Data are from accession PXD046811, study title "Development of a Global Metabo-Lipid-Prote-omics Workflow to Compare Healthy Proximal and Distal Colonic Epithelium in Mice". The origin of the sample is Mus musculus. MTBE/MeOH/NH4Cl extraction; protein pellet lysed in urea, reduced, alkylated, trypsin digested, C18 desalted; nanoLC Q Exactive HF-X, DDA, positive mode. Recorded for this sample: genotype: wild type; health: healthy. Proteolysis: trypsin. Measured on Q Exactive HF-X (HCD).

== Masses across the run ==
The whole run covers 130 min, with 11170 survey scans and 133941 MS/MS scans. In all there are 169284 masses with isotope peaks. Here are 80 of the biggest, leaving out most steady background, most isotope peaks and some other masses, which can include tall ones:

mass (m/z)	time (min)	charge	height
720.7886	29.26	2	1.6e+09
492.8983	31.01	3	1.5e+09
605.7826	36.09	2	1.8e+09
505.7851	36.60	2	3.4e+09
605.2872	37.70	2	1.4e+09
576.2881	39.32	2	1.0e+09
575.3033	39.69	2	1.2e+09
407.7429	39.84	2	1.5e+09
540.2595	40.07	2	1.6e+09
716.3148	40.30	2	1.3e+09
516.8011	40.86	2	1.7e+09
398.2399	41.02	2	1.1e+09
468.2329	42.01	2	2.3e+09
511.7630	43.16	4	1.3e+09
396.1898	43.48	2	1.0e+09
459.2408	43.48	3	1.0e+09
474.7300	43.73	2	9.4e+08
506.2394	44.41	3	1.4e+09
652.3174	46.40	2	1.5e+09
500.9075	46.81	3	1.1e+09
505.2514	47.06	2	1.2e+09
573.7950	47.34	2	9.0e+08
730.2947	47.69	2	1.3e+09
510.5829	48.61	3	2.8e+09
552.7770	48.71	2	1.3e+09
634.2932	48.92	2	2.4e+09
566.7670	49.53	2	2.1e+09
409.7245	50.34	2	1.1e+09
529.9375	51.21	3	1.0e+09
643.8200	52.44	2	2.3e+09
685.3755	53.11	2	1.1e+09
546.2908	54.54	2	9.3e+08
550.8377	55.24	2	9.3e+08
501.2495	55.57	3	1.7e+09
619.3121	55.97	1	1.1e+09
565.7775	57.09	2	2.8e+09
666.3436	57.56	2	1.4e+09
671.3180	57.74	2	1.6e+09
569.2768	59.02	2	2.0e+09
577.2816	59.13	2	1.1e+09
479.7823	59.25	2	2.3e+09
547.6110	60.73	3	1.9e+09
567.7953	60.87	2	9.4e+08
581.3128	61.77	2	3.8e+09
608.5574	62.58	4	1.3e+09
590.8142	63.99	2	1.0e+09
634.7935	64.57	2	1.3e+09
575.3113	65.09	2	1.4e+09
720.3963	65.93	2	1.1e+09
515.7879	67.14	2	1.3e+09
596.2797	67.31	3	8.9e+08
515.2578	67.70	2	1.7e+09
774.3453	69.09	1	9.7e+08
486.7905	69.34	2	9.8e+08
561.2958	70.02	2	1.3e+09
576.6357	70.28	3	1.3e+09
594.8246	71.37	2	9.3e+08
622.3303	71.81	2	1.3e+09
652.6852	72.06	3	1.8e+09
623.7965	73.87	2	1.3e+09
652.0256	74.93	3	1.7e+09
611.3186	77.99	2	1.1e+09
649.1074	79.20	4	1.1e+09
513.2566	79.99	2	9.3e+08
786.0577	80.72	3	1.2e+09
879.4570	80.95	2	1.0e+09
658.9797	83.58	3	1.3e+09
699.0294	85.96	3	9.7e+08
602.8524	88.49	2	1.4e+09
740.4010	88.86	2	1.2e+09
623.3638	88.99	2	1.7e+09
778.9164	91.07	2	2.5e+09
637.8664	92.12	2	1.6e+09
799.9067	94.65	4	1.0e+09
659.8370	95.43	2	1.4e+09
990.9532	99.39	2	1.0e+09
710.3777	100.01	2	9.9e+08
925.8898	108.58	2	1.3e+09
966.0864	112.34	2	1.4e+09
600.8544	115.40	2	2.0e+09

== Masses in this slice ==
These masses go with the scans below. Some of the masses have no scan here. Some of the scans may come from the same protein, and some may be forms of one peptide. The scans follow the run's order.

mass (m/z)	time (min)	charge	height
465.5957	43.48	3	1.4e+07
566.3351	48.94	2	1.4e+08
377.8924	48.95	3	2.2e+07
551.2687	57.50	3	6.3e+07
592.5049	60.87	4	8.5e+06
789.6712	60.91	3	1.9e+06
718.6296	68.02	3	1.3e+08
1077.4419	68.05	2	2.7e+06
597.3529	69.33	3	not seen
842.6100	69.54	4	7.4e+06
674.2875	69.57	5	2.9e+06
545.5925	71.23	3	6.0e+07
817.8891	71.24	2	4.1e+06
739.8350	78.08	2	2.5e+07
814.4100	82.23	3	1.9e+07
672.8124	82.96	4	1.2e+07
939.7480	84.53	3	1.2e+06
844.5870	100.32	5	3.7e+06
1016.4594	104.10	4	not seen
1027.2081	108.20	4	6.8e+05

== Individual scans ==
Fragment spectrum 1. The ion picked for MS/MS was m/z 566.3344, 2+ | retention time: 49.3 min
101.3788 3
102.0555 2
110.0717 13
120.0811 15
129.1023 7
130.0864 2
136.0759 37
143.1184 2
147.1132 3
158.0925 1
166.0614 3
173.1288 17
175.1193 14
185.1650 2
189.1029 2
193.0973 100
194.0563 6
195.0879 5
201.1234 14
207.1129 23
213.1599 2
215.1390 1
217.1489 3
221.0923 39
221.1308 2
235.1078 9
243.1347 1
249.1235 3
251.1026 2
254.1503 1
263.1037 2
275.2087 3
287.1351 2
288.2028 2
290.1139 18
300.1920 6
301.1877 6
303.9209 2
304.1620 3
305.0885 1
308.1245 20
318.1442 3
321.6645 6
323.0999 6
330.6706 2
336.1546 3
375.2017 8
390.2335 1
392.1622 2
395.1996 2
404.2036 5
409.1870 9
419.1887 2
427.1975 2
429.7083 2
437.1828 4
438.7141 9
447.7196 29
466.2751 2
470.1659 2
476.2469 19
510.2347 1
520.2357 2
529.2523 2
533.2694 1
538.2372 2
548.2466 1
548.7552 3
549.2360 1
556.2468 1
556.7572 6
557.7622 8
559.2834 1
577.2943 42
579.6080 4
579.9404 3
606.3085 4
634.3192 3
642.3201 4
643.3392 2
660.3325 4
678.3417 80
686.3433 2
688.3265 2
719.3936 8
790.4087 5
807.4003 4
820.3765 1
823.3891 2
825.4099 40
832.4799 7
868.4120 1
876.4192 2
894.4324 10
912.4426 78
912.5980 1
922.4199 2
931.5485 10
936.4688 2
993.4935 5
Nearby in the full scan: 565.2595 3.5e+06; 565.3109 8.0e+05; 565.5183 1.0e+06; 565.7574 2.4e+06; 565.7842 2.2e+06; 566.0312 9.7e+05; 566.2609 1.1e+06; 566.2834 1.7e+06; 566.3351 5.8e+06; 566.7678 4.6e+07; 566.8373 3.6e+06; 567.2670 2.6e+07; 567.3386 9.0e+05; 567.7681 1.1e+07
Candidate peptides:
- TVVLLTDDKK	90%
From: Mucin-2 (Muc2, Q80Z19)
Explained peaks: y1 +K at 147.1132, y2 +K at 275.2087, y3 +D at 390.2335, y5 +TD at 606.3085, y6 +L at 719.3936, y7 +L at 832.4799, y8 +V at 931.5485, y8^2+ at 466.2751, b2 +TV at 201.1234, b3 +V at 300.1920, y1-H2O at 129.1023, y1-NH3 at 130.0864, a2 at 173.1288
Probable co-eluting peptide: GYSFTTTAER, 2+, precursor 566.77. Ions: y1 at 175.1193, b2 at 221.0923, y2 at 304.1620, b3 at 308.1245, y3 at 375.2017, y4 at 476.2469, y5 at 577.2943, y6 at 678.3417, y7 at 825.4099, y8 at 912.4426

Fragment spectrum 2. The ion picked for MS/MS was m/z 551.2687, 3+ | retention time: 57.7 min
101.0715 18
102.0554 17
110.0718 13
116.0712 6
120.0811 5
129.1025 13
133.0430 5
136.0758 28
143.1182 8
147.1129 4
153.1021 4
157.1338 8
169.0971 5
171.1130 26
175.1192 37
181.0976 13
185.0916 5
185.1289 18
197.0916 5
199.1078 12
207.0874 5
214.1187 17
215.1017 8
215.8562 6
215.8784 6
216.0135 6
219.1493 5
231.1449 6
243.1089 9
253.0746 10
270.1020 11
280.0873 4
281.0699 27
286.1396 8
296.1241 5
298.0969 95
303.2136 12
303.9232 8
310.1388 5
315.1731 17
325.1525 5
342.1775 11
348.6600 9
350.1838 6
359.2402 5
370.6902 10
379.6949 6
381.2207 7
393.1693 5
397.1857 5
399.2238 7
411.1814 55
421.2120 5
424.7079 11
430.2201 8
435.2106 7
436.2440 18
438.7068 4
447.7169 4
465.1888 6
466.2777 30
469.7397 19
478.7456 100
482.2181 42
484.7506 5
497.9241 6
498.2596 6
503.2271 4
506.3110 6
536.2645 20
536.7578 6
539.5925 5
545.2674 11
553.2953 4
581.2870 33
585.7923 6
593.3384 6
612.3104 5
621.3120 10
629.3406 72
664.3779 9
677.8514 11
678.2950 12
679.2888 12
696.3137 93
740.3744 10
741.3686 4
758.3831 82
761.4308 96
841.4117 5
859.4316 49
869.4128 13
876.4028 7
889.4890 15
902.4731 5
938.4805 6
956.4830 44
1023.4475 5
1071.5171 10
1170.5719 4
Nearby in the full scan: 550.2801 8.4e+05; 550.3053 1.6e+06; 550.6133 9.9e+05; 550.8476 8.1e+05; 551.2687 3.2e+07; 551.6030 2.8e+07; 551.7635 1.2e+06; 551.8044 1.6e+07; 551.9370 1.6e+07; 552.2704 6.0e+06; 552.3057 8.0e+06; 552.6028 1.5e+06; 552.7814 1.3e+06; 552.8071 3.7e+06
Candidate peptides:
- C[Carbamidomethyl]HLAVDPTEYYKR	99%
From: Mucin-2 (Muc2, Q80Z19)
Explained peaks: y1 +R at 175.1192, y2 +K at 303.2136, y3 +Y at 466.2777, y4 +Y at 629.3406, y4^2+ at 315.1731, y5 +E at 758.3831, y5^2+ at 379.6949, y6 +T at 859.4316, y6^2+ at 430.2201, y7 +P at 956.4830, y7^2+ at 478.7456, y8 +D at 1071.5171, y8^2+ at 536.2645, y9 +V at 1170.5719, y9^2+ at 585.7923, y10^2+ +A at 621.3120, y11^2+ +L at 677.8514, y12^3+ +H at 497.9241, b2 +C[Carbamidomethyl]H at 298.0969, b3 +L at 411.1814, b4 +A at 482.2181, b5 +V at 581.2870, b6 +D at 696.3137, b6^2+ at 348.6600, b7^2+ +P at 397.1857, b9 +TE at 1023.4475, y4-NH3 at 612.3104, y5-H2O at 740.3744, y5-H2O^2+ at 370.6902, y6-H2O^2+ at 421.2120, y7-H2O at 938.4805, y7-H2O^2+ at 469.7397, b2-H2O at 280.0873, b3-H2O at 393.1693, b3-H2O^2+ at 197.0916, b8-H2O at 876.4028, b8-H2O^2+ at 438.7068, b9-H2O^2+ at 503.2271, a1 at 133.0430, a2 at 270.1020, a5 at 553.2953, precursor-H2O^3+ at 545.2674, int. AV-CO at 143.1182, int. LA-CO at 157.1338, int. AV at 171.1130, int. PT-H2O at 181.0976, int. LA at 185.1289, int. PT at 199.1078, int. VD at 215.1017, int. AVD at 286.1396, int. LAVD at 399.2238, Imm-E at 102.0554, Imm-H at 110.0718, Imm-Y at 136.0758, y12^3+ isotope at 498.2596
Probable co-eluting peptide: VNQPASFAIR, 2+, precursor 551.81. Ions: b2 at 214.1187, b3 at 342.1775, y3 at 359.2402, y4 at 506.3110, y5 at 593.3384, y6 at 664.3779, y7 at 761.4308, y8 at 889.4890

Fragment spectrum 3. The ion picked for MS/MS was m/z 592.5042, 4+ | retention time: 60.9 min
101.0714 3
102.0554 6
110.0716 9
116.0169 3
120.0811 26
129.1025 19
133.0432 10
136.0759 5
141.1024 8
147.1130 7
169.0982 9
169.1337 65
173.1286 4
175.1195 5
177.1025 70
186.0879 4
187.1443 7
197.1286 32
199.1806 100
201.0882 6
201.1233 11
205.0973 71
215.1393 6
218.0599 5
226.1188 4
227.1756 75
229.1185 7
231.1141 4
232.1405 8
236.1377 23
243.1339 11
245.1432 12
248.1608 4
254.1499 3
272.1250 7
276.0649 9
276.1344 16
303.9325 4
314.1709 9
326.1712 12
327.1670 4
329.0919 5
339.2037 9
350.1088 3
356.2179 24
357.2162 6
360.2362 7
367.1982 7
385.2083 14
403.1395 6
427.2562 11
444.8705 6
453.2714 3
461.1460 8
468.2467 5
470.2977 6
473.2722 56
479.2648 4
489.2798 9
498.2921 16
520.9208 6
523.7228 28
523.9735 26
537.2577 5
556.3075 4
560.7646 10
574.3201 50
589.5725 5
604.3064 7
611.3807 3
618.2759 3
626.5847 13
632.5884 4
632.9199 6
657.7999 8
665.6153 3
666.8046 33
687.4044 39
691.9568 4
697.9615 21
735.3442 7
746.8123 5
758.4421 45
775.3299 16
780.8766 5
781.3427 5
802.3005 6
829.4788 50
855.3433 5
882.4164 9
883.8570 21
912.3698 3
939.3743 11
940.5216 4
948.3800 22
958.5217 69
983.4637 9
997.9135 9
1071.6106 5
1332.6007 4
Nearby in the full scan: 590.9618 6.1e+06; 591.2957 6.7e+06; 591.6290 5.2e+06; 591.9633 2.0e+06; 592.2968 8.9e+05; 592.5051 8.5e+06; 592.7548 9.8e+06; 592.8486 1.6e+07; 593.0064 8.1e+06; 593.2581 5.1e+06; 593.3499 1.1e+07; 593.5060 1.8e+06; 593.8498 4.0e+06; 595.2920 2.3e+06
Candidate peptides:
- GFAPVEGC[Carbamidomethyl]GC[Carbamidomethyl]PDHTFMDEKGR	99%
From: Mucin-2 (Muc2, Q80Z19)
Explained peaks: y1 +R at 175.1195, y2 +G at 232.1405, y3 +K at 360.2362, y4 +E at 489.2798, y4^2+ at 245.1432, y5 +D at 604.3064, y6 +M at 735.3442, y7 +F at 882.4164, y8 +T at 983.4637, y9^2+ +H at 560.7646, y10^2+ +D at 618.2759, y11 +P at 1332.6007, y11^2+ at 666.8046, y11^3+ at 444.8705, y13^2+ +GC[Carbamidomethyl] at 775.3299, y14^2+ +C[Carbamidomethyl] at 855.3433, y15^2+ +G at 883.8570, y15^3+ at 589.5725, y16^2+ +E at 948.3800, y16^3+ at 632.5884, y17^2+ +V at 997.9135, y17^3+ at 665.6153, y18^3+ +P at 697.9615, y18^4+ at 523.7228, b2 +GF at 205.0973, b3 +A at 276.1344, y4-H2O^2+ at 236.1377, y11-H2O^2+ at 657.7999, y16-H2O^2+ at 939.3743, a2 at 177.1025, int. PVE at 326.1712, Imm-E at 102.0554, Imm-H at 110.0716, Imm-F at 120.0811, Imm-C(cam) at 133.0432, y18^4+ isotope at 523.9735, y16^3+ isotope at 632.9199
Probable co-eluting peptide: LLEAAITPQTK, 2+, precursor 592.85. Ions: y1 at 147.1130, b2 at 227.1756, y2 at 248.1608, b3 at 356.2179, b4 at 427.2562, y4 at 473.2722, b5 at 498.2921, y5 at 574.3201, b6 at 611.3807, y6 at 687.4044, y7 at 758.4421, y8 at 829.4788, y9 at 958.5217, y10 at 1071.6106

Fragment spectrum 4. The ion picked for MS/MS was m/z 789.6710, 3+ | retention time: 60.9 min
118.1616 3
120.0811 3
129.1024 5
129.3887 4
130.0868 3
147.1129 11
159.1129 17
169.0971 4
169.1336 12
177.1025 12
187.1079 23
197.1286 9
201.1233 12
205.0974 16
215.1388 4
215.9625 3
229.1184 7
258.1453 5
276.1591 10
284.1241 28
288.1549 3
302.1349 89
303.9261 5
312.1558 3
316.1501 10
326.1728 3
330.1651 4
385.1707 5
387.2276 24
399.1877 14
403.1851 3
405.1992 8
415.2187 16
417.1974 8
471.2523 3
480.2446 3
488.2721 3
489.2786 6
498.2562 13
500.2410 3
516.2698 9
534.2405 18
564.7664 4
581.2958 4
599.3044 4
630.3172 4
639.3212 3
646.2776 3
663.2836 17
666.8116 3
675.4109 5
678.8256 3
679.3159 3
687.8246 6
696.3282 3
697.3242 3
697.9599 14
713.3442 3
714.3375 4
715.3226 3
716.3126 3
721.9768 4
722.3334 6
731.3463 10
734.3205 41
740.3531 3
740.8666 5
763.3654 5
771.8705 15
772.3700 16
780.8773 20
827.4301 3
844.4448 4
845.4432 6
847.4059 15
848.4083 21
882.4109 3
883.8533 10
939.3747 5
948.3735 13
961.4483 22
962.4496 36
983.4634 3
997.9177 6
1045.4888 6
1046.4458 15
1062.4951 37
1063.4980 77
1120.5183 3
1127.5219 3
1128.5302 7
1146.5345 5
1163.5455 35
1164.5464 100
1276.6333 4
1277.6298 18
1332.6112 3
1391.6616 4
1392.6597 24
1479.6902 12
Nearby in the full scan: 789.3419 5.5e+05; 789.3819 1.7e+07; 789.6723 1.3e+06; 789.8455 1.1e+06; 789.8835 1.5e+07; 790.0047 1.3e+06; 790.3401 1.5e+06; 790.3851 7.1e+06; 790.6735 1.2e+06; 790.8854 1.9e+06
Same neutral mass as scan 3, at another charge and at about the same time. The peaks in common include scan 3's y7, y8, y11, y11^2+, y15^2+, y16^2+, y17^2+ and y18^3+.
Candidate peptides:
- GFAPVEGC[Carbamidomethyl]GC[Carbamidomethyl]PDHTFMDEKGR	90%
From: Mucin-2 (Muc2, Q80Z19)
Explained peaks: y4 at 489.2786, y7 +FMD at 882.4109, y8 +T at 983.4634, y9 +H at 1120.5183, y11 +PD at 1332.6112, y11^2+ at 666.8116, y15^2+ at 883.8533, y16^2+ +E at 948.3735, y17^2+ +V at 997.9177, y18^2+ +P at 1046.4458, y18^3+ at 697.9599, b2 +GF at 205.0974, y16-H2O^2+ at 939.3747, a2 at 177.1025, Imm-F at 120.0811

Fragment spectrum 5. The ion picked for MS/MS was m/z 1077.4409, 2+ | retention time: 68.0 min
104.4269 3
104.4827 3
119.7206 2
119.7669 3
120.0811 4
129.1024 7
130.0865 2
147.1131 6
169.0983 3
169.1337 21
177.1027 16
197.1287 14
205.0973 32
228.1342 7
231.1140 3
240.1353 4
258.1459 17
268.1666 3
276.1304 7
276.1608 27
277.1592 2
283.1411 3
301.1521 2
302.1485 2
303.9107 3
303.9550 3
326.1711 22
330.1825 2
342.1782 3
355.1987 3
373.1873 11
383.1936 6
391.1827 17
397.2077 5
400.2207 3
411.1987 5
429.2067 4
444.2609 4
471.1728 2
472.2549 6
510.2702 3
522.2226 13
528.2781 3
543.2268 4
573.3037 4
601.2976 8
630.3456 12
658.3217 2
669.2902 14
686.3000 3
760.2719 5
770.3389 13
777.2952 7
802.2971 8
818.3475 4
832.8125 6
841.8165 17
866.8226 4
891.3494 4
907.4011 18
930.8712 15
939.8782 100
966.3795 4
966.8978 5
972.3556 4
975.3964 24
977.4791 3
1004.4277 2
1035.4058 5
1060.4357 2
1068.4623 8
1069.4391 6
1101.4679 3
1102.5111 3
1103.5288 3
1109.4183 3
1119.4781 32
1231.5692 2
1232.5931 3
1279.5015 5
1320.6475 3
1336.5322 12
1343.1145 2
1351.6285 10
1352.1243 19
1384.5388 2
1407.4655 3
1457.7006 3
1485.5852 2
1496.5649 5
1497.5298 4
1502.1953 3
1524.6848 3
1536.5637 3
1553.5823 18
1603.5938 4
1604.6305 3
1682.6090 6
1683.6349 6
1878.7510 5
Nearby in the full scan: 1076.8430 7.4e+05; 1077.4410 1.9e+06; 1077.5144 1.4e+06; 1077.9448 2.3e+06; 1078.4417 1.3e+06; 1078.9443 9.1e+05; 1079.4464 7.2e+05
Against scan 3, the neutral mass is about 213.12 Da lighter. The peaks in common include scan 3's b2 and b3. Moved by the same mass: that scan's y3 to 147.1131 (y1 here), y5 to 391.1827 (y3 here), y6 to 522.2226 (y4 here), y7 to 669.2902 (y5 here), y8 to 770.3389 (y6 here).
Candidate peptides:
- GFAPVEGC[Carbamidomethyl]GC[Carbamidomethyl]PDHTFMDEK	99%
From: Mucin-2 (Muc2, Q80Z19)
Explained peaks: y1 +K at 147.1131, y3 +DE at 391.1827, y4 +M at 522.2226, y5 +F at 669.2902, y6 +T at 770.3389, y7 +H at 907.4011, y9 +PD at 1119.4781, y10 +C[Carbamidomethyl] at 1279.5015, y11 +G at 1336.5322, y12 +C[Carbamidomethyl] at 1496.5649, y13 +G at 1553.5823, y13^2+ at 777.2952, y14 +E at 1682.6090, y14^2+ at 841.8165, y15^2+ +V at 891.3494, y17^2+ +AP at 975.3964, b2 +GF at 205.0973, b3 +A at 276.1304, b4 +P at 373.1873, b5 +V at 472.2549, b6 +E at 601.2976, b7 +G at 658.3217, b8 +C[Carbamidomethyl] at 818.3475, b10 +GC[Carbamidomethyl] at 1035.4058, b13 +PDH at 1384.5388, b14 +T at 1485.5852, b17^2+ +FMD at 939.8782, y1-H2O at 129.1024, y1-NH3 at 130.0865, y2-H2O at 258.1459, y8-H2O at 1004.4277, y9-H2O at 1101.4679, y13-NH3 at 1536.5637, y14-H2O^2+ at 832.8125, y17-H2O^2+ at 966.3795, b17-H2O^2+ at 930.8712, a2 at 177.1027, a5 at 444.2609, a6 at 573.3037, int. AP at 169.0983, int. PV-CO at 169.1337, int. PV at 197.1287, int. APV at 268.1666, int. PVE at 326.1711, int. PVEG at 383.1936, int. APVE at 397.2077, int. PVEGC[Carbamidomethyl] at 543.2268, Imm-F at 120.0811

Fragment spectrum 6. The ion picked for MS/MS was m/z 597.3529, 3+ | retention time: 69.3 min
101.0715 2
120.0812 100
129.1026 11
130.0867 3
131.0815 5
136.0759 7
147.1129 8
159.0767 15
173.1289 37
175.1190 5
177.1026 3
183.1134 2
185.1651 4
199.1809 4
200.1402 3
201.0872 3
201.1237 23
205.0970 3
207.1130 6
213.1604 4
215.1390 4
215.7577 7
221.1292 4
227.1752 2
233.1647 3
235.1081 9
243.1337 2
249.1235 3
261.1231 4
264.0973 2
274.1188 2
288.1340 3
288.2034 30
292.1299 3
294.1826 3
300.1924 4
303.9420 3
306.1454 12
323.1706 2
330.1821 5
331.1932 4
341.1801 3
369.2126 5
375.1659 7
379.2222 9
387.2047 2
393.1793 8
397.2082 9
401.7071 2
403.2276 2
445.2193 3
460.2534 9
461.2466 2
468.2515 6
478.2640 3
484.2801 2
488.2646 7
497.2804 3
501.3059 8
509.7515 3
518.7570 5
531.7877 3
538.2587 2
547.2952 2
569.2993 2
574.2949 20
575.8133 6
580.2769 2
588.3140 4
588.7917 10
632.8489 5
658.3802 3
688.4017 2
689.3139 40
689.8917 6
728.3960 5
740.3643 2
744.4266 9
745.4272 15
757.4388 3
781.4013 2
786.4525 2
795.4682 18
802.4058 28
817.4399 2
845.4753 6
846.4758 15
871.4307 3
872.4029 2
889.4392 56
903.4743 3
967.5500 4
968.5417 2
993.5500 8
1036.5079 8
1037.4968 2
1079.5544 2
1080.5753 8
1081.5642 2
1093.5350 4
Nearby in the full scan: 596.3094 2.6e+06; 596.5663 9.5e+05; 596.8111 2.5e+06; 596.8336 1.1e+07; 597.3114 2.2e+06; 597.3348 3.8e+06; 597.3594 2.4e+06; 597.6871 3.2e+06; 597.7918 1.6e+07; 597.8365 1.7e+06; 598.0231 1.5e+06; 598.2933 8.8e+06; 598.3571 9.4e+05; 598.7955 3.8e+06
Relative to scan 1, this peptide measures about 658.38 Da heavier. Recurring here: scan 1's b2, b3 and y1. Shifted by that mass, divided by the ion's charge: that scan's y8^2+ to 795.4682 (y14^2+ here).
Candidate peptides:
- TVVLLTDDKKNVVAFK	90%
From: Mucin-2 (Muc2, Q80Z19)
Explained peaks: y1 +K at 147.1129, y2 +F at 294.1826, y3^2+ +A at 183.1134, y11^2+ at 632.8489, y14^2+ +VLL at 795.4682, b2 +TV at 201.1237, b3 +V at 300.1924, y1-H2O at 129.1026, y1-NH3 at 130.0867, b9-H2O at 967.5500, b9-H2O^2+ at 484.2801, a2 at 173.1289, Imm-F at 120.0812
Probable co-eluting peptide: TGFSLDNGDLR, 2+, precursor 597.79. Ions: b2 at 159.0767, y1 at 175.1190, y2 at 288.2034, b3 at 306.1454, b4 at 393.1793, y3 at 403.2276, y4 at 460.2534, y5 at 574.2949, y7 at 802.4058, y8 at 889.4392, y9 at 1036.5079, y10 at 1093.5350

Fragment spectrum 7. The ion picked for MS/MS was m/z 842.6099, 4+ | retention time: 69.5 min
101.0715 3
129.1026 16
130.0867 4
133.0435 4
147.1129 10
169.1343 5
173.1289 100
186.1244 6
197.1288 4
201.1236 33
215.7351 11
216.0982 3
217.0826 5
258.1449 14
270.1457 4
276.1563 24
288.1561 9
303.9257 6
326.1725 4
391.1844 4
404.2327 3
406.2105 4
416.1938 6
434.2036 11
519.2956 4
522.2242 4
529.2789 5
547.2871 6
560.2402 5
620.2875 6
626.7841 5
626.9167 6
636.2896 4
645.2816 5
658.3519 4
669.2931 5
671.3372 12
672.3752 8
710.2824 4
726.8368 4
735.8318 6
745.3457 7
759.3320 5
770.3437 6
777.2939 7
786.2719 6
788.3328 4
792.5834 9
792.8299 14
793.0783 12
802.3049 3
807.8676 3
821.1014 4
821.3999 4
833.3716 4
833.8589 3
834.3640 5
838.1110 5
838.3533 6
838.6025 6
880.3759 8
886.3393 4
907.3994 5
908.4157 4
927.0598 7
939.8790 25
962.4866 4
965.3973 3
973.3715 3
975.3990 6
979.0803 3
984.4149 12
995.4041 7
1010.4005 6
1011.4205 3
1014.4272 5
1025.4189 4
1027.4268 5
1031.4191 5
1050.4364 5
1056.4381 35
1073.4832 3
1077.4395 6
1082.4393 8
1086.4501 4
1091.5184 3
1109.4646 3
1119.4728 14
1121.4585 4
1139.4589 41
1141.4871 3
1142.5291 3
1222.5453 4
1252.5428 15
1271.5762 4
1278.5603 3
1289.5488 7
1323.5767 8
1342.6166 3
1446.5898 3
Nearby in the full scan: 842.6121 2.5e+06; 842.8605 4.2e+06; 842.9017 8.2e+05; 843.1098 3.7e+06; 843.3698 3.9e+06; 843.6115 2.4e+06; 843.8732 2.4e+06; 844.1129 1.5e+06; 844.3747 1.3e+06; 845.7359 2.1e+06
Compared with scan 5, the neutral mass is about 1213.54 Da heavier. The peaks in common include scan 5's y3, y4, y5, y6, y7, y9, y13^2+ and y17^2+.
Candidate peptides:
- SLSEGDSHC[Carbamidomethyl]LKGFAPVEGC[Carbamidomethyl]GC[Carbamidomethyl]PDHTFMDEK	99%
From: Mucin-2 (Muc2, Q80Z19)
Explained peaks: y1 +K at 147.1129, y2 +E at 276.1563, y3 +D at 391.1844, y4 +M at 522.2242, y5 +F at 669.2931, y6 +T at 770.3437, y7 +H at 907.3994, y9 +PD at 1119.4728, y9^2+ at 560.2402, y13^2+ at 777.2939, y16^2+ +PVE at 939.8790, y16^3+ at 626.9167, y17^2+ +A at 975.3990, y19^2+ +GF at 1077.4395, y20^2+ +K at 1141.4871, y24^3+ at 927.0598, y25^3+ +D at 965.3973, y26^3+ +G at 984.4149, y27^3+ +E at 1027.4268, y28^3+ +S at 1056.4381, y28^4+ at 792.5834, b2 +SL at 201.1236, b3 +S at 288.1561, b9 at 973.3715, b10 +L at 1086.4501, b12 +KG at 1271.5762, b12^2+ at 636.2896, b14^2+ +FA at 745.3457, b28^3+ at 1031.4191, y1-H2O at 129.1026, y1-NH3 at 130.0867, y2-H2O at 258.1449, b3-H2O at 270.1457, a2 at 173.1289, precursor-H2O^4+ at 838.1110, precursor-NH3^4+ at 838.3533, int. PV-CO at 169.1343, int. KG at 186.1244, int. PV at 197.1288, int. SE at 217.0826, int. PVE at 326.1725, int. KGFA at 404.2327, Imm-C(cam) at 133.0435, y28^4+ isotope at 792.8299, y28^4+ 2nd isotope at 793.0783, precursor-NH3^4+ isotope at 838.6025
Probable co-eluting peptide: GSAFAIGSDGLC[Carbamidomethyl]C[Carbamidomethyl]QSR, 2+, precursor 843.37. Ions: b3 at 216.0982, b5 at 434.2036, b6 at 547.2871, y7 at 880.3759, y8 at 995.4041, y9 at 1082.4393, y10 at 1139.4589, y11 at 1252.5428, y12 at 1323.5767

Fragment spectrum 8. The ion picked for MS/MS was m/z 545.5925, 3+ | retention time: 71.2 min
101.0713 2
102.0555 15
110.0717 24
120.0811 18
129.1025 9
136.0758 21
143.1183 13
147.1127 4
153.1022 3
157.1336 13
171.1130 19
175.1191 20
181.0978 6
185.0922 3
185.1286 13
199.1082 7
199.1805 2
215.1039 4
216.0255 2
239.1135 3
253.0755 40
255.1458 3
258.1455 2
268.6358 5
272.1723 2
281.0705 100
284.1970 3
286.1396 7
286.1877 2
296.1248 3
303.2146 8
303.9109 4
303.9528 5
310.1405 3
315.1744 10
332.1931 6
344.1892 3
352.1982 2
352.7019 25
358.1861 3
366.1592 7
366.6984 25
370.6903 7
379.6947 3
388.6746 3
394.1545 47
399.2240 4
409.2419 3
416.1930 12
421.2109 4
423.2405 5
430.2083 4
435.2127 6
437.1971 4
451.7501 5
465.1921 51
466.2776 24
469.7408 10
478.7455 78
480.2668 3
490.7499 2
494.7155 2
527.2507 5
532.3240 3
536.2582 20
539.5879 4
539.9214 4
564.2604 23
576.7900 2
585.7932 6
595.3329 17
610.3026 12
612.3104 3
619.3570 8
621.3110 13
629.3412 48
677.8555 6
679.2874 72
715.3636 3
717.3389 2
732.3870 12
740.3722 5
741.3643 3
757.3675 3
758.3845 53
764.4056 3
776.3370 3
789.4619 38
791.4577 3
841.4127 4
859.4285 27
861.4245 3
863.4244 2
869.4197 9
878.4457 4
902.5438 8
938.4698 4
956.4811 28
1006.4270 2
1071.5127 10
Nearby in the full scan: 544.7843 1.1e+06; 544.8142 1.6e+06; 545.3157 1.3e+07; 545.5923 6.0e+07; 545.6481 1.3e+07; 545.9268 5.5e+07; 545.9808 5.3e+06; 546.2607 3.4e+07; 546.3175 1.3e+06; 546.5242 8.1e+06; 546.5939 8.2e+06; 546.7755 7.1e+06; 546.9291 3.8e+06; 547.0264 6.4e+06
Compared with scan 2, the neutral mass is about 17.03 Da lighter. Shared peaks include scan 2's y6, y7, y7^2+, y8, y8^2+, y9^2+, y10^2+ and y11^2+. Shifted by that mass: scan 2's b2 to 281.0705, b3 to 394.1545, b4 to 465.1921, b5 to 564.2604, b6 to 679.2874.
Candidate peptides:
- C[Pyro-carbamidomethyl]HLAVDPTEYYKR	75%
From: Mucin-2 (Muc2, Q80Z19), if the peptide is right
Explained peaks: y1 +R at 175.1191, y2 +K at 303.2146, y3 +Y at 466.2776, y4 +Y at 629.3412, y4^2+ at 315.1744, y5 +E at 758.3845, y5^2+ at 379.6947, y6 +T at 859.4285, y7 +P at 956.4811, y7^2+ at 478.7455, y8 +D at 1071.5127, y8^2+ at 536.2582, y9^2+ +V at 585.7932, y10^2+ +A at 621.3110, y11^2+ +L at 677.8555, b2 +C[Pyro-carbamidomethyl]H at 281.0705, b3 +L at 394.1545, b4 +A at 465.1921, b5 +V at 564.2604, b6 +D at 679.2874, b7 +P at 776.3370, b7^2+ at 388.6746, b9 +TE at 1006.4270, y2-NH3 at 286.1877, y4-NH3 at 612.3104, y5-H2O at 740.3722, y5-NH3 at 741.3643, y5-H2O^2+ at 370.6903, y6-H2O^2+ at 421.2109, y7-H2O at 938.4698, y7-H2O^2+ at 469.7408, y8-H2O^2+ at 527.2507, y9-H2O^2+ at 576.7900, b9-H2O^2+ at 494.7155, a2 at 253.0755, a3 at 366.1592, a4 at 437.1971, precursor-H2O^3+ at 539.5879, precursor-NH3^3+ at 539.9214, int. AV-CO at 143.1183, int. LA-CO at 157.1336, int. AV at 171.1130, int. PT-H2O at 181.0978, int. LA at 185.1286, int. PT at 199.1082, int. VD at 215.1039, int. LAV at 284.1970, int. AVD at 286.1396, int. LAVD at 399.2240, Imm-E at 102.0555, Imm-H at 110.0717, Imm-Y at 136.0758

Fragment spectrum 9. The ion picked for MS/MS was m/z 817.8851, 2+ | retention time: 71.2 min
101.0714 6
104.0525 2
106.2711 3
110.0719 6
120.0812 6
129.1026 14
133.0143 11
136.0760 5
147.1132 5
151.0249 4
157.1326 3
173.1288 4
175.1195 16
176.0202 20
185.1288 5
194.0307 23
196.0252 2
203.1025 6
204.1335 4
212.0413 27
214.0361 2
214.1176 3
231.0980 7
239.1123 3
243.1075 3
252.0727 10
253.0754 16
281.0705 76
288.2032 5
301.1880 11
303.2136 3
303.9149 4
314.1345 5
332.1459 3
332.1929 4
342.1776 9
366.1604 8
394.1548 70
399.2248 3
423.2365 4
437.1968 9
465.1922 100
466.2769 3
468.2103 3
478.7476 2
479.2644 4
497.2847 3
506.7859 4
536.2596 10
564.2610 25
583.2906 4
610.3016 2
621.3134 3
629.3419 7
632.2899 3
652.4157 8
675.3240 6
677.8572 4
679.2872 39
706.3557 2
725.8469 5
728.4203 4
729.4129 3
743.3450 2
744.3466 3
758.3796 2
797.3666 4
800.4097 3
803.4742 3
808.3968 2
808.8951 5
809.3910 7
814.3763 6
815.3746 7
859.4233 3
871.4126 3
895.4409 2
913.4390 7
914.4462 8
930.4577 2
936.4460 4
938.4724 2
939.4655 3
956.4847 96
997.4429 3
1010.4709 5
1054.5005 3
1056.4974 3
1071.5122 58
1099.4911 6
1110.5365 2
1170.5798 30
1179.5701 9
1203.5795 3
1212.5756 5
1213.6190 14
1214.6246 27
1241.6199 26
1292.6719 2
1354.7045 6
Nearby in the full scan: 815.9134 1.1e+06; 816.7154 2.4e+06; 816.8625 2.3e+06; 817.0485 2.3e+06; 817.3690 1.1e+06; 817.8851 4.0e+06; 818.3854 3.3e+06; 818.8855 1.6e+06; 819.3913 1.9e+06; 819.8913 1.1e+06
Compared with scan 2, the neutral mass is about 17.03 Da lighter. The peaks in common include that scan's y5, y7, y7^2+, y8, y8^2+, y9, y10^2+ and y11^2+. Shifted by that mass: that scan's b2 to 281.0705, b3 to 394.1548, b4 to 465.1922, b5 to 564.2610, b6 to 679.2872.
Candidate peptides:
- C[Pyro-carbamidomethyl]HLAVDPTEYYKR	75%
From: Mucin-2 (Muc2, Q80Z19), if the peptide is right
Explained peaks: y1 +R at 175.1195, y2 +K at 303.2136, y3 +Y at 466.2769, y4 +Y at 629.3419, y5 +E at 758.3796, y7 +PT at 956.4847, y7^2+ at 478.7476, y8 +D at 1071.5122, y8^2+ at 536.2596, y9 +V at 1170.5798, y10 +A at 1241.6199, y10^2+ at 621.3134, y11 +L at 1354.7045, y11^2+ at 677.8572, b2 +C[Pyro-carbamidomethyl]H at 281.0705, b3 +L at 394.1548, b4 +A at 465.1922, b5 +V at 564.2610, b6 +D at 679.2872, y7-H2O at 938.4724, y7-NH3 at 939.4655, a2 at 253.0754, a3 at 366.1604, a4 at 437.1968, int. LA-CO at 157.1326, int. LA at 185.1288, int. TE-CO at 203.1025, int. TE at 231.0980, int. DPT at 314.1345, int. LAVD at 399.2248, Imm-H at 110.0719, Imm-Y at 136.0760

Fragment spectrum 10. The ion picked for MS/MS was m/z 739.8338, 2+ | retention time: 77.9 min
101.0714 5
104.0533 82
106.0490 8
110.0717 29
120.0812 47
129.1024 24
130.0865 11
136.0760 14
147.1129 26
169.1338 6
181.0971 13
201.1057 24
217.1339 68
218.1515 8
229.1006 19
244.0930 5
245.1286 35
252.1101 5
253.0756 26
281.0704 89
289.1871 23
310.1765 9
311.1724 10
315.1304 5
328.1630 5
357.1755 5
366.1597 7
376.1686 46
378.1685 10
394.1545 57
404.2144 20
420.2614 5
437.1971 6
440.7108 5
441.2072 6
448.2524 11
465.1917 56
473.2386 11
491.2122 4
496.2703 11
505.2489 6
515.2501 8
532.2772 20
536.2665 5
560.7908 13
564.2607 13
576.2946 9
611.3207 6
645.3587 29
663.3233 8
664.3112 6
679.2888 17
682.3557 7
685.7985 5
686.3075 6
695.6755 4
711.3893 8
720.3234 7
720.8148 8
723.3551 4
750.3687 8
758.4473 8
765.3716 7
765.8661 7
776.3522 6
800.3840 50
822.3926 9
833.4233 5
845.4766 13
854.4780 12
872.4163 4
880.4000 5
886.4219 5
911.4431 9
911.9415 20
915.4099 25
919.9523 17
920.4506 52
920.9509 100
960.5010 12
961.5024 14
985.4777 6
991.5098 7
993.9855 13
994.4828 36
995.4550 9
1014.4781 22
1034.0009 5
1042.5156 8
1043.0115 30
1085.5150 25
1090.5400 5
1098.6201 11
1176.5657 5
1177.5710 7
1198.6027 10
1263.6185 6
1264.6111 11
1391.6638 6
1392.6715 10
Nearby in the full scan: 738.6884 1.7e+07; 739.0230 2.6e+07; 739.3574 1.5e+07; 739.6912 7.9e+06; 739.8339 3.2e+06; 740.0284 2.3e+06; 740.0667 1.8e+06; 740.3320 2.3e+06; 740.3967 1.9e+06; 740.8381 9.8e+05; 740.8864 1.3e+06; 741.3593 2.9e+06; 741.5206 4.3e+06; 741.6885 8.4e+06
Candidate peptides:
- C[Pyro-carbamidomethyl]HLAVDPTEYYK	75%
From: Mucin-2 (Muc2, Q80Z19), if the peptide is right
Explained peaks: y1 +K at 147.1129, y2 +Y at 310.1765, y3 +Y at 473.2386, y6 +PTE at 800.3840, y7 +D at 915.4099, y8 +V at 1014.4781, y9 +A at 1085.5150, y10 +L at 1198.6027, b2 +C[Pyro-carbamidomethyl]H at 281.0704, b3 +L at 394.1545, b4 +A at 465.1917, b5 +V at 564.2607, b6 +D at 679.2888, y1-H2O at 129.1024, y1-NH3 at 130.0865, y5-NH3 at 686.3075, a2 at 253.0756, a3 at 366.1597, a4 at 437.1971, a5 at 536.2665, int. PTEY at 491.2122, Imm-H at 110.0717, Imm-Y at 136.0760

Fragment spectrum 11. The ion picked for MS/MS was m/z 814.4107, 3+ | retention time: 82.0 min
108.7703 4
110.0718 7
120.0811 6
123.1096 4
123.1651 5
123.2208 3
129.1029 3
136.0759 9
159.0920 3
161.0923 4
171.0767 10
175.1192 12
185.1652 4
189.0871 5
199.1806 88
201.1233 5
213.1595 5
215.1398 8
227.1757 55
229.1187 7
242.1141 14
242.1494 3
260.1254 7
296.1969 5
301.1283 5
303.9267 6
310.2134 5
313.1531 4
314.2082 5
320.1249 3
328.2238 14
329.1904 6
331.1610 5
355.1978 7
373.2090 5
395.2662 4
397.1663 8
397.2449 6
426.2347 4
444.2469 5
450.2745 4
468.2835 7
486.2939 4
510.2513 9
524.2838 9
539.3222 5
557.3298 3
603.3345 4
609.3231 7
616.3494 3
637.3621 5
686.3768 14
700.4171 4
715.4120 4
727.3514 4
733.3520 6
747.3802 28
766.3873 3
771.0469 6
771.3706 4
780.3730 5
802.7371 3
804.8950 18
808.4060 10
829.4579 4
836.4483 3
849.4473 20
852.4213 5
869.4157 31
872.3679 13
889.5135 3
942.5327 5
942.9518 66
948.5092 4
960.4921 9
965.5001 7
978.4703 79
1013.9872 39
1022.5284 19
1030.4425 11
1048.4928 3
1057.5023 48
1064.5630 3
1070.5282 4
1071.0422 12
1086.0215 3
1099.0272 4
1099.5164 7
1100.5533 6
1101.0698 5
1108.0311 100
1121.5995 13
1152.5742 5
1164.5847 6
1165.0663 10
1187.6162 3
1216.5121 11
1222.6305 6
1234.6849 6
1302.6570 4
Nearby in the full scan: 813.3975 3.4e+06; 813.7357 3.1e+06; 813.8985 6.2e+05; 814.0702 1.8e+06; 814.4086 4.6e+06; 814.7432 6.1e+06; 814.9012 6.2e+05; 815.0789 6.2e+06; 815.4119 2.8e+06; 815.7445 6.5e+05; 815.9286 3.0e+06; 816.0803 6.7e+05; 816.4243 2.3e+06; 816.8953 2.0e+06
Candidate peptides:
- LLTSAAFEDC[Carbamidomethyl]QTRVPVESYVR	99%
From: Mucin-2 (Muc2, Q80Z19)
Explained peaks: y1 +R at 175.1192, y4 +SYV at 524.2838, y7 +PVE at 849.4473, y8 +V at 948.5092, y10^2+ +TR at 603.3345, y12^2+ +C[Carbamidomethyl]Q at 747.3802, y13^2+ +D at 804.8950, y14^2+ +E at 869.4157, y15^2+ +F at 942.9518, y16^2+ +A at 978.4703, y17^2+ +A at 1013.9872, y18^2+ +S at 1057.5023, y19^2+ +T at 1108.0311, b2 +LL at 227.1757, b3 +T at 328.2238, b5 +SA at 486.2939, b6 +A at 557.3298, y18-H2O^2+ at 1048.4928, y19-H2O^2+ at 1099.0272, y19-NH3^2+ at 1099.5164, b3-H2O at 310.2134, b4-H2O at 397.2449, b5-H2O at 468.2835, b6-H2O at 539.3222, a2 at 199.1806, precursor-H2O^3+ at 808.4060, int. TS-CO at 161.0923, int. TS-H2O at 171.0767, int. TS at 189.0871, int. VE-CO at 201.1233, int. LT at 215.1398, int. VE at 229.1187, int. TSA-H2O at 242.1141, int. TSA at 260.1254, int. VPV at 296.1969, int. TSAA at 331.1610, int. LTSA at 373.2090, Imm-F at 120.0811, Imm-Y at 136.0759

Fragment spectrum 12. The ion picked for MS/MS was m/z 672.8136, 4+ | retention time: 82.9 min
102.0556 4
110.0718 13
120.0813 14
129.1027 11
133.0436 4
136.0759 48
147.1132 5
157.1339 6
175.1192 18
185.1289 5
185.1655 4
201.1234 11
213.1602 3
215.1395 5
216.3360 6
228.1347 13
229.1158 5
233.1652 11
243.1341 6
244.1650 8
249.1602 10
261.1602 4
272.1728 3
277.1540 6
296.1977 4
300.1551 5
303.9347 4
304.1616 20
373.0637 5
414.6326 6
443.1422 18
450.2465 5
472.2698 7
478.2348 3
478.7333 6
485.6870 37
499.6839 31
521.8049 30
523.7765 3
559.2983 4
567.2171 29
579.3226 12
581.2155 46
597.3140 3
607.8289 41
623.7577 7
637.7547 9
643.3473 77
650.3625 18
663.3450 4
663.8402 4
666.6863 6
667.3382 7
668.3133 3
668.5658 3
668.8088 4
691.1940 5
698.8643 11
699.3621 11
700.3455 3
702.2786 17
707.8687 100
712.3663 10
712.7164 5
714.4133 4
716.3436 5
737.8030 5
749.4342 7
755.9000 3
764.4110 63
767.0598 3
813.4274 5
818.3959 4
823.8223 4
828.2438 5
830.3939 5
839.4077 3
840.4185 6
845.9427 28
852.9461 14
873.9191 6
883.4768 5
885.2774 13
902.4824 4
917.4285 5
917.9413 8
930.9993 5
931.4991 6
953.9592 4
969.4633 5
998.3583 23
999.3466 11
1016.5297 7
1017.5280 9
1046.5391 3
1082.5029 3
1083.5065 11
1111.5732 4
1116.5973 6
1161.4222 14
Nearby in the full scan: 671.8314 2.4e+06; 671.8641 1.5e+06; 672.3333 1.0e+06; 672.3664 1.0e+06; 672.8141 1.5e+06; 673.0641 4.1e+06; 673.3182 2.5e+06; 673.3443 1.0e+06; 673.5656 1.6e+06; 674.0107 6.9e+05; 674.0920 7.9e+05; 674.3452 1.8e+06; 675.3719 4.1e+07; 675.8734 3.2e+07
Candidate peptides:
- C[Pyro-carbamidomethyl]SC[Carbamidomethyl]YHHGLYLEAGDVILRQEER	75%
From: Mucin-2 (Muc2, Q80Z19), if the peptide is right
Explained peaks: y1 +R at 175.1192, y2 +E at 304.1616, y7^2+ at 472.2698, y8^2+ +V at 521.8049, y9^2+ +D at 579.3226, y10^2+ +G at 607.8289, y11^2+ +A at 643.3473, y12^2+ +E at 707.8687, y13^2+ +L at 764.4110, y14^2+ +Y at 845.9427, y15^2+ +L at 902.4824, y16^2+ +G at 930.9993, y17^3+ +H at 666.6863, y18^3+ +H at 712.3663, b5 at 691.1940, b6^2+ +H at 414.6326, b7 +G at 885.2774, b7^2+ at 443.1422, b8 +L at 998.3583, b8^2+ at 499.6839, b9 +Y at 1161.4222, b9^2+ at 581.2155, b10^2+ +L at 637.7547, b11^2+ +E at 702.2786, b12^2+ +A at 737.8030, b14^2+ +GD at 823.8223, y6-NH3 at 813.4274, y12-H2O^2+ at 698.8643, y13-NH3^2+ at 755.9000, b3-H2O at 373.0637, precursor-H2O^4+ at 668.3133, int. VI-CO at 185.1655, int. VI at 213.1602, int. LE-CO at 215.1395, int. LE at 243.1341, int. LY-CO at 249.1602, int. LY at 277.1540, Imm-E at 102.0556, Imm-H at 110.0718, Imm-C(cam) at 133.0436, Imm-Y at 136.0759, precursor-H2O^4+ isotope at 668.5658, y12-H2O^2+ isotope at 699.3621, y16^2+ isotope at 931.4991

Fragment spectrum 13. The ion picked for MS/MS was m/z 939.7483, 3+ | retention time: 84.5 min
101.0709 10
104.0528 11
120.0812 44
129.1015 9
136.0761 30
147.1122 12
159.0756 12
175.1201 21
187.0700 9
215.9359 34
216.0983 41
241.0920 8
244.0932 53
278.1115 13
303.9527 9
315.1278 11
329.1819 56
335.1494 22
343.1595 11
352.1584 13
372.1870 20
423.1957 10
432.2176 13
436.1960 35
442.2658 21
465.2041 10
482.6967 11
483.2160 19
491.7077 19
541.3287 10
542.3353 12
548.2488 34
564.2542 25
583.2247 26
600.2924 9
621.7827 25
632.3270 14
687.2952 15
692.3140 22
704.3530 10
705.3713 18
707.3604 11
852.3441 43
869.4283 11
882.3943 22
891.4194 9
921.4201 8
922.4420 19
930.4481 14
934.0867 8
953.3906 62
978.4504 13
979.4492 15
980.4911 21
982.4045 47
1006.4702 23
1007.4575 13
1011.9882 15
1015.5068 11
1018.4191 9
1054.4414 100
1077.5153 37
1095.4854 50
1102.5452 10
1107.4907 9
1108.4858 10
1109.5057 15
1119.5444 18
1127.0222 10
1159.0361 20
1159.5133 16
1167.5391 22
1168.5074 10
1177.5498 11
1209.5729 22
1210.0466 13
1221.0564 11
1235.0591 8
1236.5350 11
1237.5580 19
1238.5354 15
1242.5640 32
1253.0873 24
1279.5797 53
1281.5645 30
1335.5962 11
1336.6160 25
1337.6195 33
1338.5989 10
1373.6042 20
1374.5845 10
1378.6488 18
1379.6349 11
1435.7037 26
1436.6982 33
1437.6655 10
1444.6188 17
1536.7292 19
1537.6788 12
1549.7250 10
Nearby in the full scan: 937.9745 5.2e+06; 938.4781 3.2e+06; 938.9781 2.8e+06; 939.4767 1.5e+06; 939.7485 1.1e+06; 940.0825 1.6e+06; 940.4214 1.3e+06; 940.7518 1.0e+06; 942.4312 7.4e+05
Candidate peptides:
- DVHAC[Carbamidomethyl]PSSQIFMYNLTTC[Carbamidomethyl]QQTC[Carbamidomethyl]R	99%
From: Mucin-2 (Muc2, Q80Z19)
Explained peaks: y1 +R at 175.1201, y2 +C[Carbamidomethyl] at 335.1494, y3 +T at 436.1960, y4 +Q at 564.2542, y5 +Q at 692.3140, y6 +C[Carbamidomethyl] at 852.3441, y7 +T at 953.3906, y8 +T at 1054.4414, y9 +L at 1167.5391, y10 +N at 1281.5645, y11 +Y at 1444.6188, b3 +DVH at 352.1584, b4 +A at 423.1957, b5 +C[Carbamidomethyl] at 583.2247, b9 at 982.4045, b9^2+ at 491.7077, b10 +I at 1095.4854, b10^2+ at 548.2488, b11 +F at 1242.5640, b11^2+ at 621.7827, b12 +M at 1373.6042, b12^2+ at 687.2952, b15^2+ +YNL at 882.3943, y18-NH3^2+ at 1109.5057, b9-H2O^2+ at 482.6967, int. SQ at 216.0983, int. YN at 278.1115, int. SQI at 329.1819, Imm-Q at 101.0709, Imm-M at 104.0528, Imm-F at 120.0812, Imm-Y at 136.0761

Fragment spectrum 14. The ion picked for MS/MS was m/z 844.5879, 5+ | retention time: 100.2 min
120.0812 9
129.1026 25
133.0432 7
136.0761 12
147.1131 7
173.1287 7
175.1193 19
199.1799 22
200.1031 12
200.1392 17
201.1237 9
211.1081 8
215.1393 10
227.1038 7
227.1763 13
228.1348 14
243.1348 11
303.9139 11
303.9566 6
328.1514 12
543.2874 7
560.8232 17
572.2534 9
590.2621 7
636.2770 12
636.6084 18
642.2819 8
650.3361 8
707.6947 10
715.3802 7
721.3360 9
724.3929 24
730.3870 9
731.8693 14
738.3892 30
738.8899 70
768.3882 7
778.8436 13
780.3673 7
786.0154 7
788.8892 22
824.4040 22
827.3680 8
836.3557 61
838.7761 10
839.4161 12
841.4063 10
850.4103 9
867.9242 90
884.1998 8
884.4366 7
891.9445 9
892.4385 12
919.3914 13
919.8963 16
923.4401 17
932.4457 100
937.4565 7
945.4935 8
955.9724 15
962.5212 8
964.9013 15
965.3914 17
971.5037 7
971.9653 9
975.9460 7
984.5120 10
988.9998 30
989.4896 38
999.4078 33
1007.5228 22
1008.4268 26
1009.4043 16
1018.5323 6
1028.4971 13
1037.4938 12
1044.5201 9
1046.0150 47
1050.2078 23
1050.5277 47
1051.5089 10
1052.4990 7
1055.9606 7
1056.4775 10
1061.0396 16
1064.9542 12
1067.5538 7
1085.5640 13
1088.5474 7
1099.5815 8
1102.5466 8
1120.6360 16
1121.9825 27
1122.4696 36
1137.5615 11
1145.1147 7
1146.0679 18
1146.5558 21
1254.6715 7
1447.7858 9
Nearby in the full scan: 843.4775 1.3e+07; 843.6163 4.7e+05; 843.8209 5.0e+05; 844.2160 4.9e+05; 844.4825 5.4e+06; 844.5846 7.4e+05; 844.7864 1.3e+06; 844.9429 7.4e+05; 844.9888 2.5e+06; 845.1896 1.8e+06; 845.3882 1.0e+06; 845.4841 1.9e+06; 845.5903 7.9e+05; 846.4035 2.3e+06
Candidate peptides:
- AQSSC[Carbamidomethyl]HDKLDWLDDPC[Carbamidomethyl]SLNIESANYAEHWC[Carbamidomethyl]SLLKR	99%
From: Mucin-2 (Muc2, Q80Z19)
Explained peaks: y1 +R at 175.1193, y7 at 962.5212, y8 +H at 1099.5815, y10^2+ +AE at 650.3361, y11^2+ +Y at 731.8693, y12^2+ +N at 788.8892, y13^2+ +A at 824.4040, y14^2+ +S at 867.9242, y15^2+ +E at 932.4457, y16^2+ +I at 988.9998, y17^2+ +N at 1046.0150, y18^2+ +L at 1102.5466, y19^2+ +S at 1146.0679, b2 +AQ at 200.1031, b12^2+ at 721.3360, b13^2+ +D at 778.8436, b14^2+ +D at 836.3557, b15^3+ +P at 590.2621, b16^2+ +C[Carbamidomethyl] at 964.9013, b17^2+ +S at 1008.4268, b18^2+ +L at 1064.9542, b19^2+ +N at 1121.9825, b20^3+ +I at 786.0154, y3-NH3^2+ at 200.1392, y7-NH3 at 945.4935, y12-NH3^2+ at 780.3673, y15-H2O^2+ at 923.4401, y17-NH3^2+ at 1037.4938, y19-NH3^2+ at 1137.5615, b17-H2O^2+ at 999.4078, b18-H2O^2+ at 1055.9606, int. SL-CO at 173.1287, int. LL-CO at 199.1799, int. SL at 201.1237, int. IE-CO at 215.1393, int. LL at 227.1763, int. LN at 228.1348, int. IE at 243.1348, int. PC[Carbamidomethyl]SLN at 572.2534, Imm-C(cam) at 133.0432, Imm-Y at 136.0761

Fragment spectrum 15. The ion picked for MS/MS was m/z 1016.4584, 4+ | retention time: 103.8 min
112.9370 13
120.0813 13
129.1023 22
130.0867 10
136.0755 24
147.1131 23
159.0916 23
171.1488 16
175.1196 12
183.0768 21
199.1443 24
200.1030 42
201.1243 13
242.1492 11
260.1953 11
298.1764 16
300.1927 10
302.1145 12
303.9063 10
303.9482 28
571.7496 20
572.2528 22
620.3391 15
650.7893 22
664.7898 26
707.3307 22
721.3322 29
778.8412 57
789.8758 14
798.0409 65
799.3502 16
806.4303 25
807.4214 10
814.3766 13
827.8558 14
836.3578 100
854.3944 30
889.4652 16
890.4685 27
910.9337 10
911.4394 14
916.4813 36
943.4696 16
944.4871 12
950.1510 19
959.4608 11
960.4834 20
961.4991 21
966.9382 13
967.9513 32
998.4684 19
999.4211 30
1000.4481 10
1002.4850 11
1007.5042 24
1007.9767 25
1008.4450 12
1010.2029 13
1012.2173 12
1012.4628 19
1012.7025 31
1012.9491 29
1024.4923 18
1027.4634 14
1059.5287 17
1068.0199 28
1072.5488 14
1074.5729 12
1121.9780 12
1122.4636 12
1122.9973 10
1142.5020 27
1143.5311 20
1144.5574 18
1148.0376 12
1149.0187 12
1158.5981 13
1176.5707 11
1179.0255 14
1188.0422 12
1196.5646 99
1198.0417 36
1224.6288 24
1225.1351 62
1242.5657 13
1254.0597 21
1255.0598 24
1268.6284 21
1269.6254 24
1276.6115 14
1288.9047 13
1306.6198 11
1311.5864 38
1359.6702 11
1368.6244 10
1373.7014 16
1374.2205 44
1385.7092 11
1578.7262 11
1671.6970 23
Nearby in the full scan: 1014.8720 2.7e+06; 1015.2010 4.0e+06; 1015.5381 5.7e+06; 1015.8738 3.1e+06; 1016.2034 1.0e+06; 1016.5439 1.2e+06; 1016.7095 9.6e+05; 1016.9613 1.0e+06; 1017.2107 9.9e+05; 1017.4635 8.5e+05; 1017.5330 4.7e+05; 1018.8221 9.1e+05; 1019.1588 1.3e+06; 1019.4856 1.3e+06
Against scan 14, this peptide measures about 156.10 Da lighter. The peaks in common include that scan's b2, b12^2+, b13^2+, b14^2+ and b19^2+. Moved by the same mass, divided by the ion's charge: that scan's y7 to 806.4303 (y6 here), y8 to 943.4696 (y7 here), y14^2+ to 789.8758 (y13^2+ here), y15^2+ to 854.3944 (y14^2+ here), y16^2+ to 910.9337 (y15^2+ here).
Candidate peptides:
- AQSSC[Carbamidomethyl]HDKLDWLDDPC[Carbamidomethyl]SLNIESANYAEHWC[Carbamidomethyl]SLLK	99%
From: Mucin-2 (Muc2, Q80Z19)
Explained peaks: y1 +K at 147.1131, y2 +L at 260.1953, y5 +C[Carbamidomethyl]SL at 620.3391, y6 +W at 806.4303, y7 +H at 943.4696, y10 +YAE at 1306.6198, y13 +SAN at 1578.7262, y13^2+ at 789.8758, y14^2+ +E at 854.3944, y15^2+ +I at 910.9337, y16^2+ +N at 967.9513, y17^2+ +L at 1024.4923, y18^2+ +S at 1068.0199, y19^2+ +C[Carbamidomethyl] at 1148.0376, y20^2+ +P at 1196.5646, y20^3+ at 798.0409, y21^2+ +D at 1254.0597, y22^2+ +D at 1311.5864, b2 +AQ at 200.1030, b9 at 1027.4634, b10 +D at 1142.5020, b10^2+ at 571.7496, b11^2+ +W at 664.7898, b12^2+ +L at 721.3322, b13^2+ +D at 778.8412, b14 +D at 1671.6970, b14^2+ at 836.3578, b19^2+ at 1121.9780, y1-H2O at 129.1023, y1-NH3 at 130.0867, y16-NH3^2+ at 959.4608, y20-NH3^2+ at 1188.0422, b2-NH3 at 183.0768, b14-NH3^2+ at 827.8558, b17-H2O^2+ at 999.4211, precursor-NH3^4+ at 1012.2173, int. SL at 201.1243, int. DW at 302.1145, int. PC[Carbamidomethyl]SLN at 572.2528, Imm-Y at 136.0755, Imm-W at 159.0916, y15^2+ isotope at 911.4394, precursor-NH3^4+ isotope at 1012.4628

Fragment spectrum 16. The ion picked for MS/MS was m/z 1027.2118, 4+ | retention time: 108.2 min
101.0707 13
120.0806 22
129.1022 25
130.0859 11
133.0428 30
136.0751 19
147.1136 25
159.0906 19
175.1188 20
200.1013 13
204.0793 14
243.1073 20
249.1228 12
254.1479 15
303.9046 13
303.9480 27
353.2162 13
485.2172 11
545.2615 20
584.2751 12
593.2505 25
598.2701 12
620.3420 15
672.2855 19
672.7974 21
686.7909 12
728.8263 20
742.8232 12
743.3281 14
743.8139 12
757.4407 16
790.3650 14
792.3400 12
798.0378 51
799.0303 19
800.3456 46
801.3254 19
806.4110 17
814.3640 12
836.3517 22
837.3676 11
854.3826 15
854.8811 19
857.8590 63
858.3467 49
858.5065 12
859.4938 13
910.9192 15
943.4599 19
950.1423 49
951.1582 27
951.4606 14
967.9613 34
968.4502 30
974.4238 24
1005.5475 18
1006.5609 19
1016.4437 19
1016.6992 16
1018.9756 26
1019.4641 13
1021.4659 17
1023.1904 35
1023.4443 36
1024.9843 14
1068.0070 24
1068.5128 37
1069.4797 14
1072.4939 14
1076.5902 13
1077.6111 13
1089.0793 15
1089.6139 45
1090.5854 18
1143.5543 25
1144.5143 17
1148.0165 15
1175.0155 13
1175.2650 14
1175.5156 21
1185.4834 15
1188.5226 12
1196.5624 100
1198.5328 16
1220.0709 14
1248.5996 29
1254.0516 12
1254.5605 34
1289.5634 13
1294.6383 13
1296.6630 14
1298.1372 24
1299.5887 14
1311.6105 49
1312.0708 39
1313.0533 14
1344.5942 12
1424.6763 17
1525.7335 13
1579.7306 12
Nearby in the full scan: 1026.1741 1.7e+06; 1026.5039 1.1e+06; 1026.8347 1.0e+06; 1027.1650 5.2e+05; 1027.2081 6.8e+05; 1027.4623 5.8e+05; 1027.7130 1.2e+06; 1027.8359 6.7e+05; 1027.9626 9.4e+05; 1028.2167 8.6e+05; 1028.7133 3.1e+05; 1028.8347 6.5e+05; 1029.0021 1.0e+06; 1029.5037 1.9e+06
Candidate peptides:
- [Carbamyl]-AQSSC[Carbamidomethyl]HDKLDWLDDPC[Carbamidomethyl]SLNIESANYAEHWC[Carbamidomethyl]SLLK	25%
From: Mucin-2 (Muc2, Q80Z19), if the peptide is right
Explained peaks: y1 +K at 147.1136, y5 at 620.3420, y6 +W at 806.4110, y7 +H at 943.4599, y9 +AE at 1143.5543, y14^2+ at 854.3826, y15^2+ +I at 910.9192, y16^2+ +N at 967.9613, y18^2+ +SL at 1068.0070, y19^2+ +C[Carbamidomethyl] at 1148.0165, y20^2+ +P at 1196.5624, y20^3+ at 798.0378, y21^2+ +D at 1254.0516, y24^3+ +WLD at 974.4238, b2 +[Carbamyl]-AQ at 243.1073, b10 at 1185.4834, b10^2+ at 593.2505, b12^2+ +WL at 742.8232, b13^2+ +D at 800.3456, b14^2+ +D at 857.8590, y1-H2O at 129.1022, y1-NH3 at 130.0859, Imm-Q at 101.0707, Imm-C(cam) at 133.0428, Imm-Y at 136.0751, Imm-W at 159.0906, b12^2+ isotope at 743.3281, y14^2+ isotope at 854.8811, y18^2+ isotope at 1068.5128, y21^2+ isotope at 1254.5605

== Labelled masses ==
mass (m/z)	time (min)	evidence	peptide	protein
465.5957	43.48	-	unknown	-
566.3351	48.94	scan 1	TVVLLTDDKK	Muc2
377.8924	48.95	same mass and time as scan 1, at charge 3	TVVLLTDDKK	Muc2
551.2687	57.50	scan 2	C[Carbamidomethyl]HLAVDPTEYYKR	Muc2
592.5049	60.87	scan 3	GFAPVEGC[Carbamidomethyl]GC[Carbamidomethyl]PDHTFMDEKGR	Muc2
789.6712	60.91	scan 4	GFAPVEGC[Carbamidomethyl]GC[Carbamidomethyl]PDHTFMDEKGR	Muc2
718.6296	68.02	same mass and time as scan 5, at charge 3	GFAPVEGC[Carbamidomethyl]GC[Carbamidomethyl]PDHTFMDEK	Muc2
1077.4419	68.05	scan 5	GFAPVEGC[Carbamidomethyl]GC[Carbamidomethyl]PDHTFMDEK	Muc2
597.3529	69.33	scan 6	TVVLLTDDKKNVVAFK	Muc2
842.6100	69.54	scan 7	SLSEGDSHC[Carbamidomethyl]LKGFAPVEGC[Carbamidomethyl]GC[Carbamidomethyl]PDHTFMDEK	Muc2
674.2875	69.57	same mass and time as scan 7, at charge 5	SLSEGDSHC[Carbamidomethyl]LKGFAPVEGC[Carbamidomethyl]GC[Carbamidomethyl]PDHTFMDEK	Muc2
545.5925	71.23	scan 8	C[Pyro-carbamidomethyl]HLAVDPTEYYKR (uncertain)	Muc2, if the peptide is right
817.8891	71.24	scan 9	C[Pyro-carbamidomethyl]HLAVDPTEYYKR (uncertain)	Muc2, if the peptide is right
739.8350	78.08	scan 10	C[Pyro-carbamidomethyl]HLAVDPTEYYK (uncertain)	Muc2, if the peptide is right
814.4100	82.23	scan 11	LLTSAAFEDC[Carbamidomethyl]QTRVPVESYVR	Muc2
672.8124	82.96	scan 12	C[Pyro-carbamidomethyl]SC[Carbamidomethyl]YHHGLYLEAGDVILRQEER (uncertain)	Muc2, if the peptide is right
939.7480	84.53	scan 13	DVHAC[Carbamidomethyl]PSSQIFMYNLTTC[Carbamidomethyl]QQTC[Carbamidomethyl]R	Muc2
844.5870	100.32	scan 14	AQSSC[Carbamidomethyl]HDKLDWLDDPC[Carbamidomethyl]SLNIESANYAEHWC[Carbamidomethyl]SLLKR	Muc2
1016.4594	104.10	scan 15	AQSSC[Carbamidomethyl]HDKLDWLDDPC[Carbamidomethyl]SLNIESANYAEHWC[Carbamidomethyl]SLLK	Muc2
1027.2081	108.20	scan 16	[Carbamyl]-AQSSC[Carbamidomethyl]HDKLDWLDDPC[Carbamidomethyl]SLNIESANYAEHWC[Carbamidomethyl]SLLK (only a guess)	Muc2, if the peptide is right

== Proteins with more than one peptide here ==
- Scans 1, 2, 3, 4, 5, 6, 7, 11, 13, 14 and 15: 10 peptides of Mucin-2 (Muc2, Q80Z19). These scans cover residues 226-246, 444-459, 557-591, 599-611 and 655-709 of its 4576 residues. Scans 8, 9, 10, 12 and 16 may belong here too.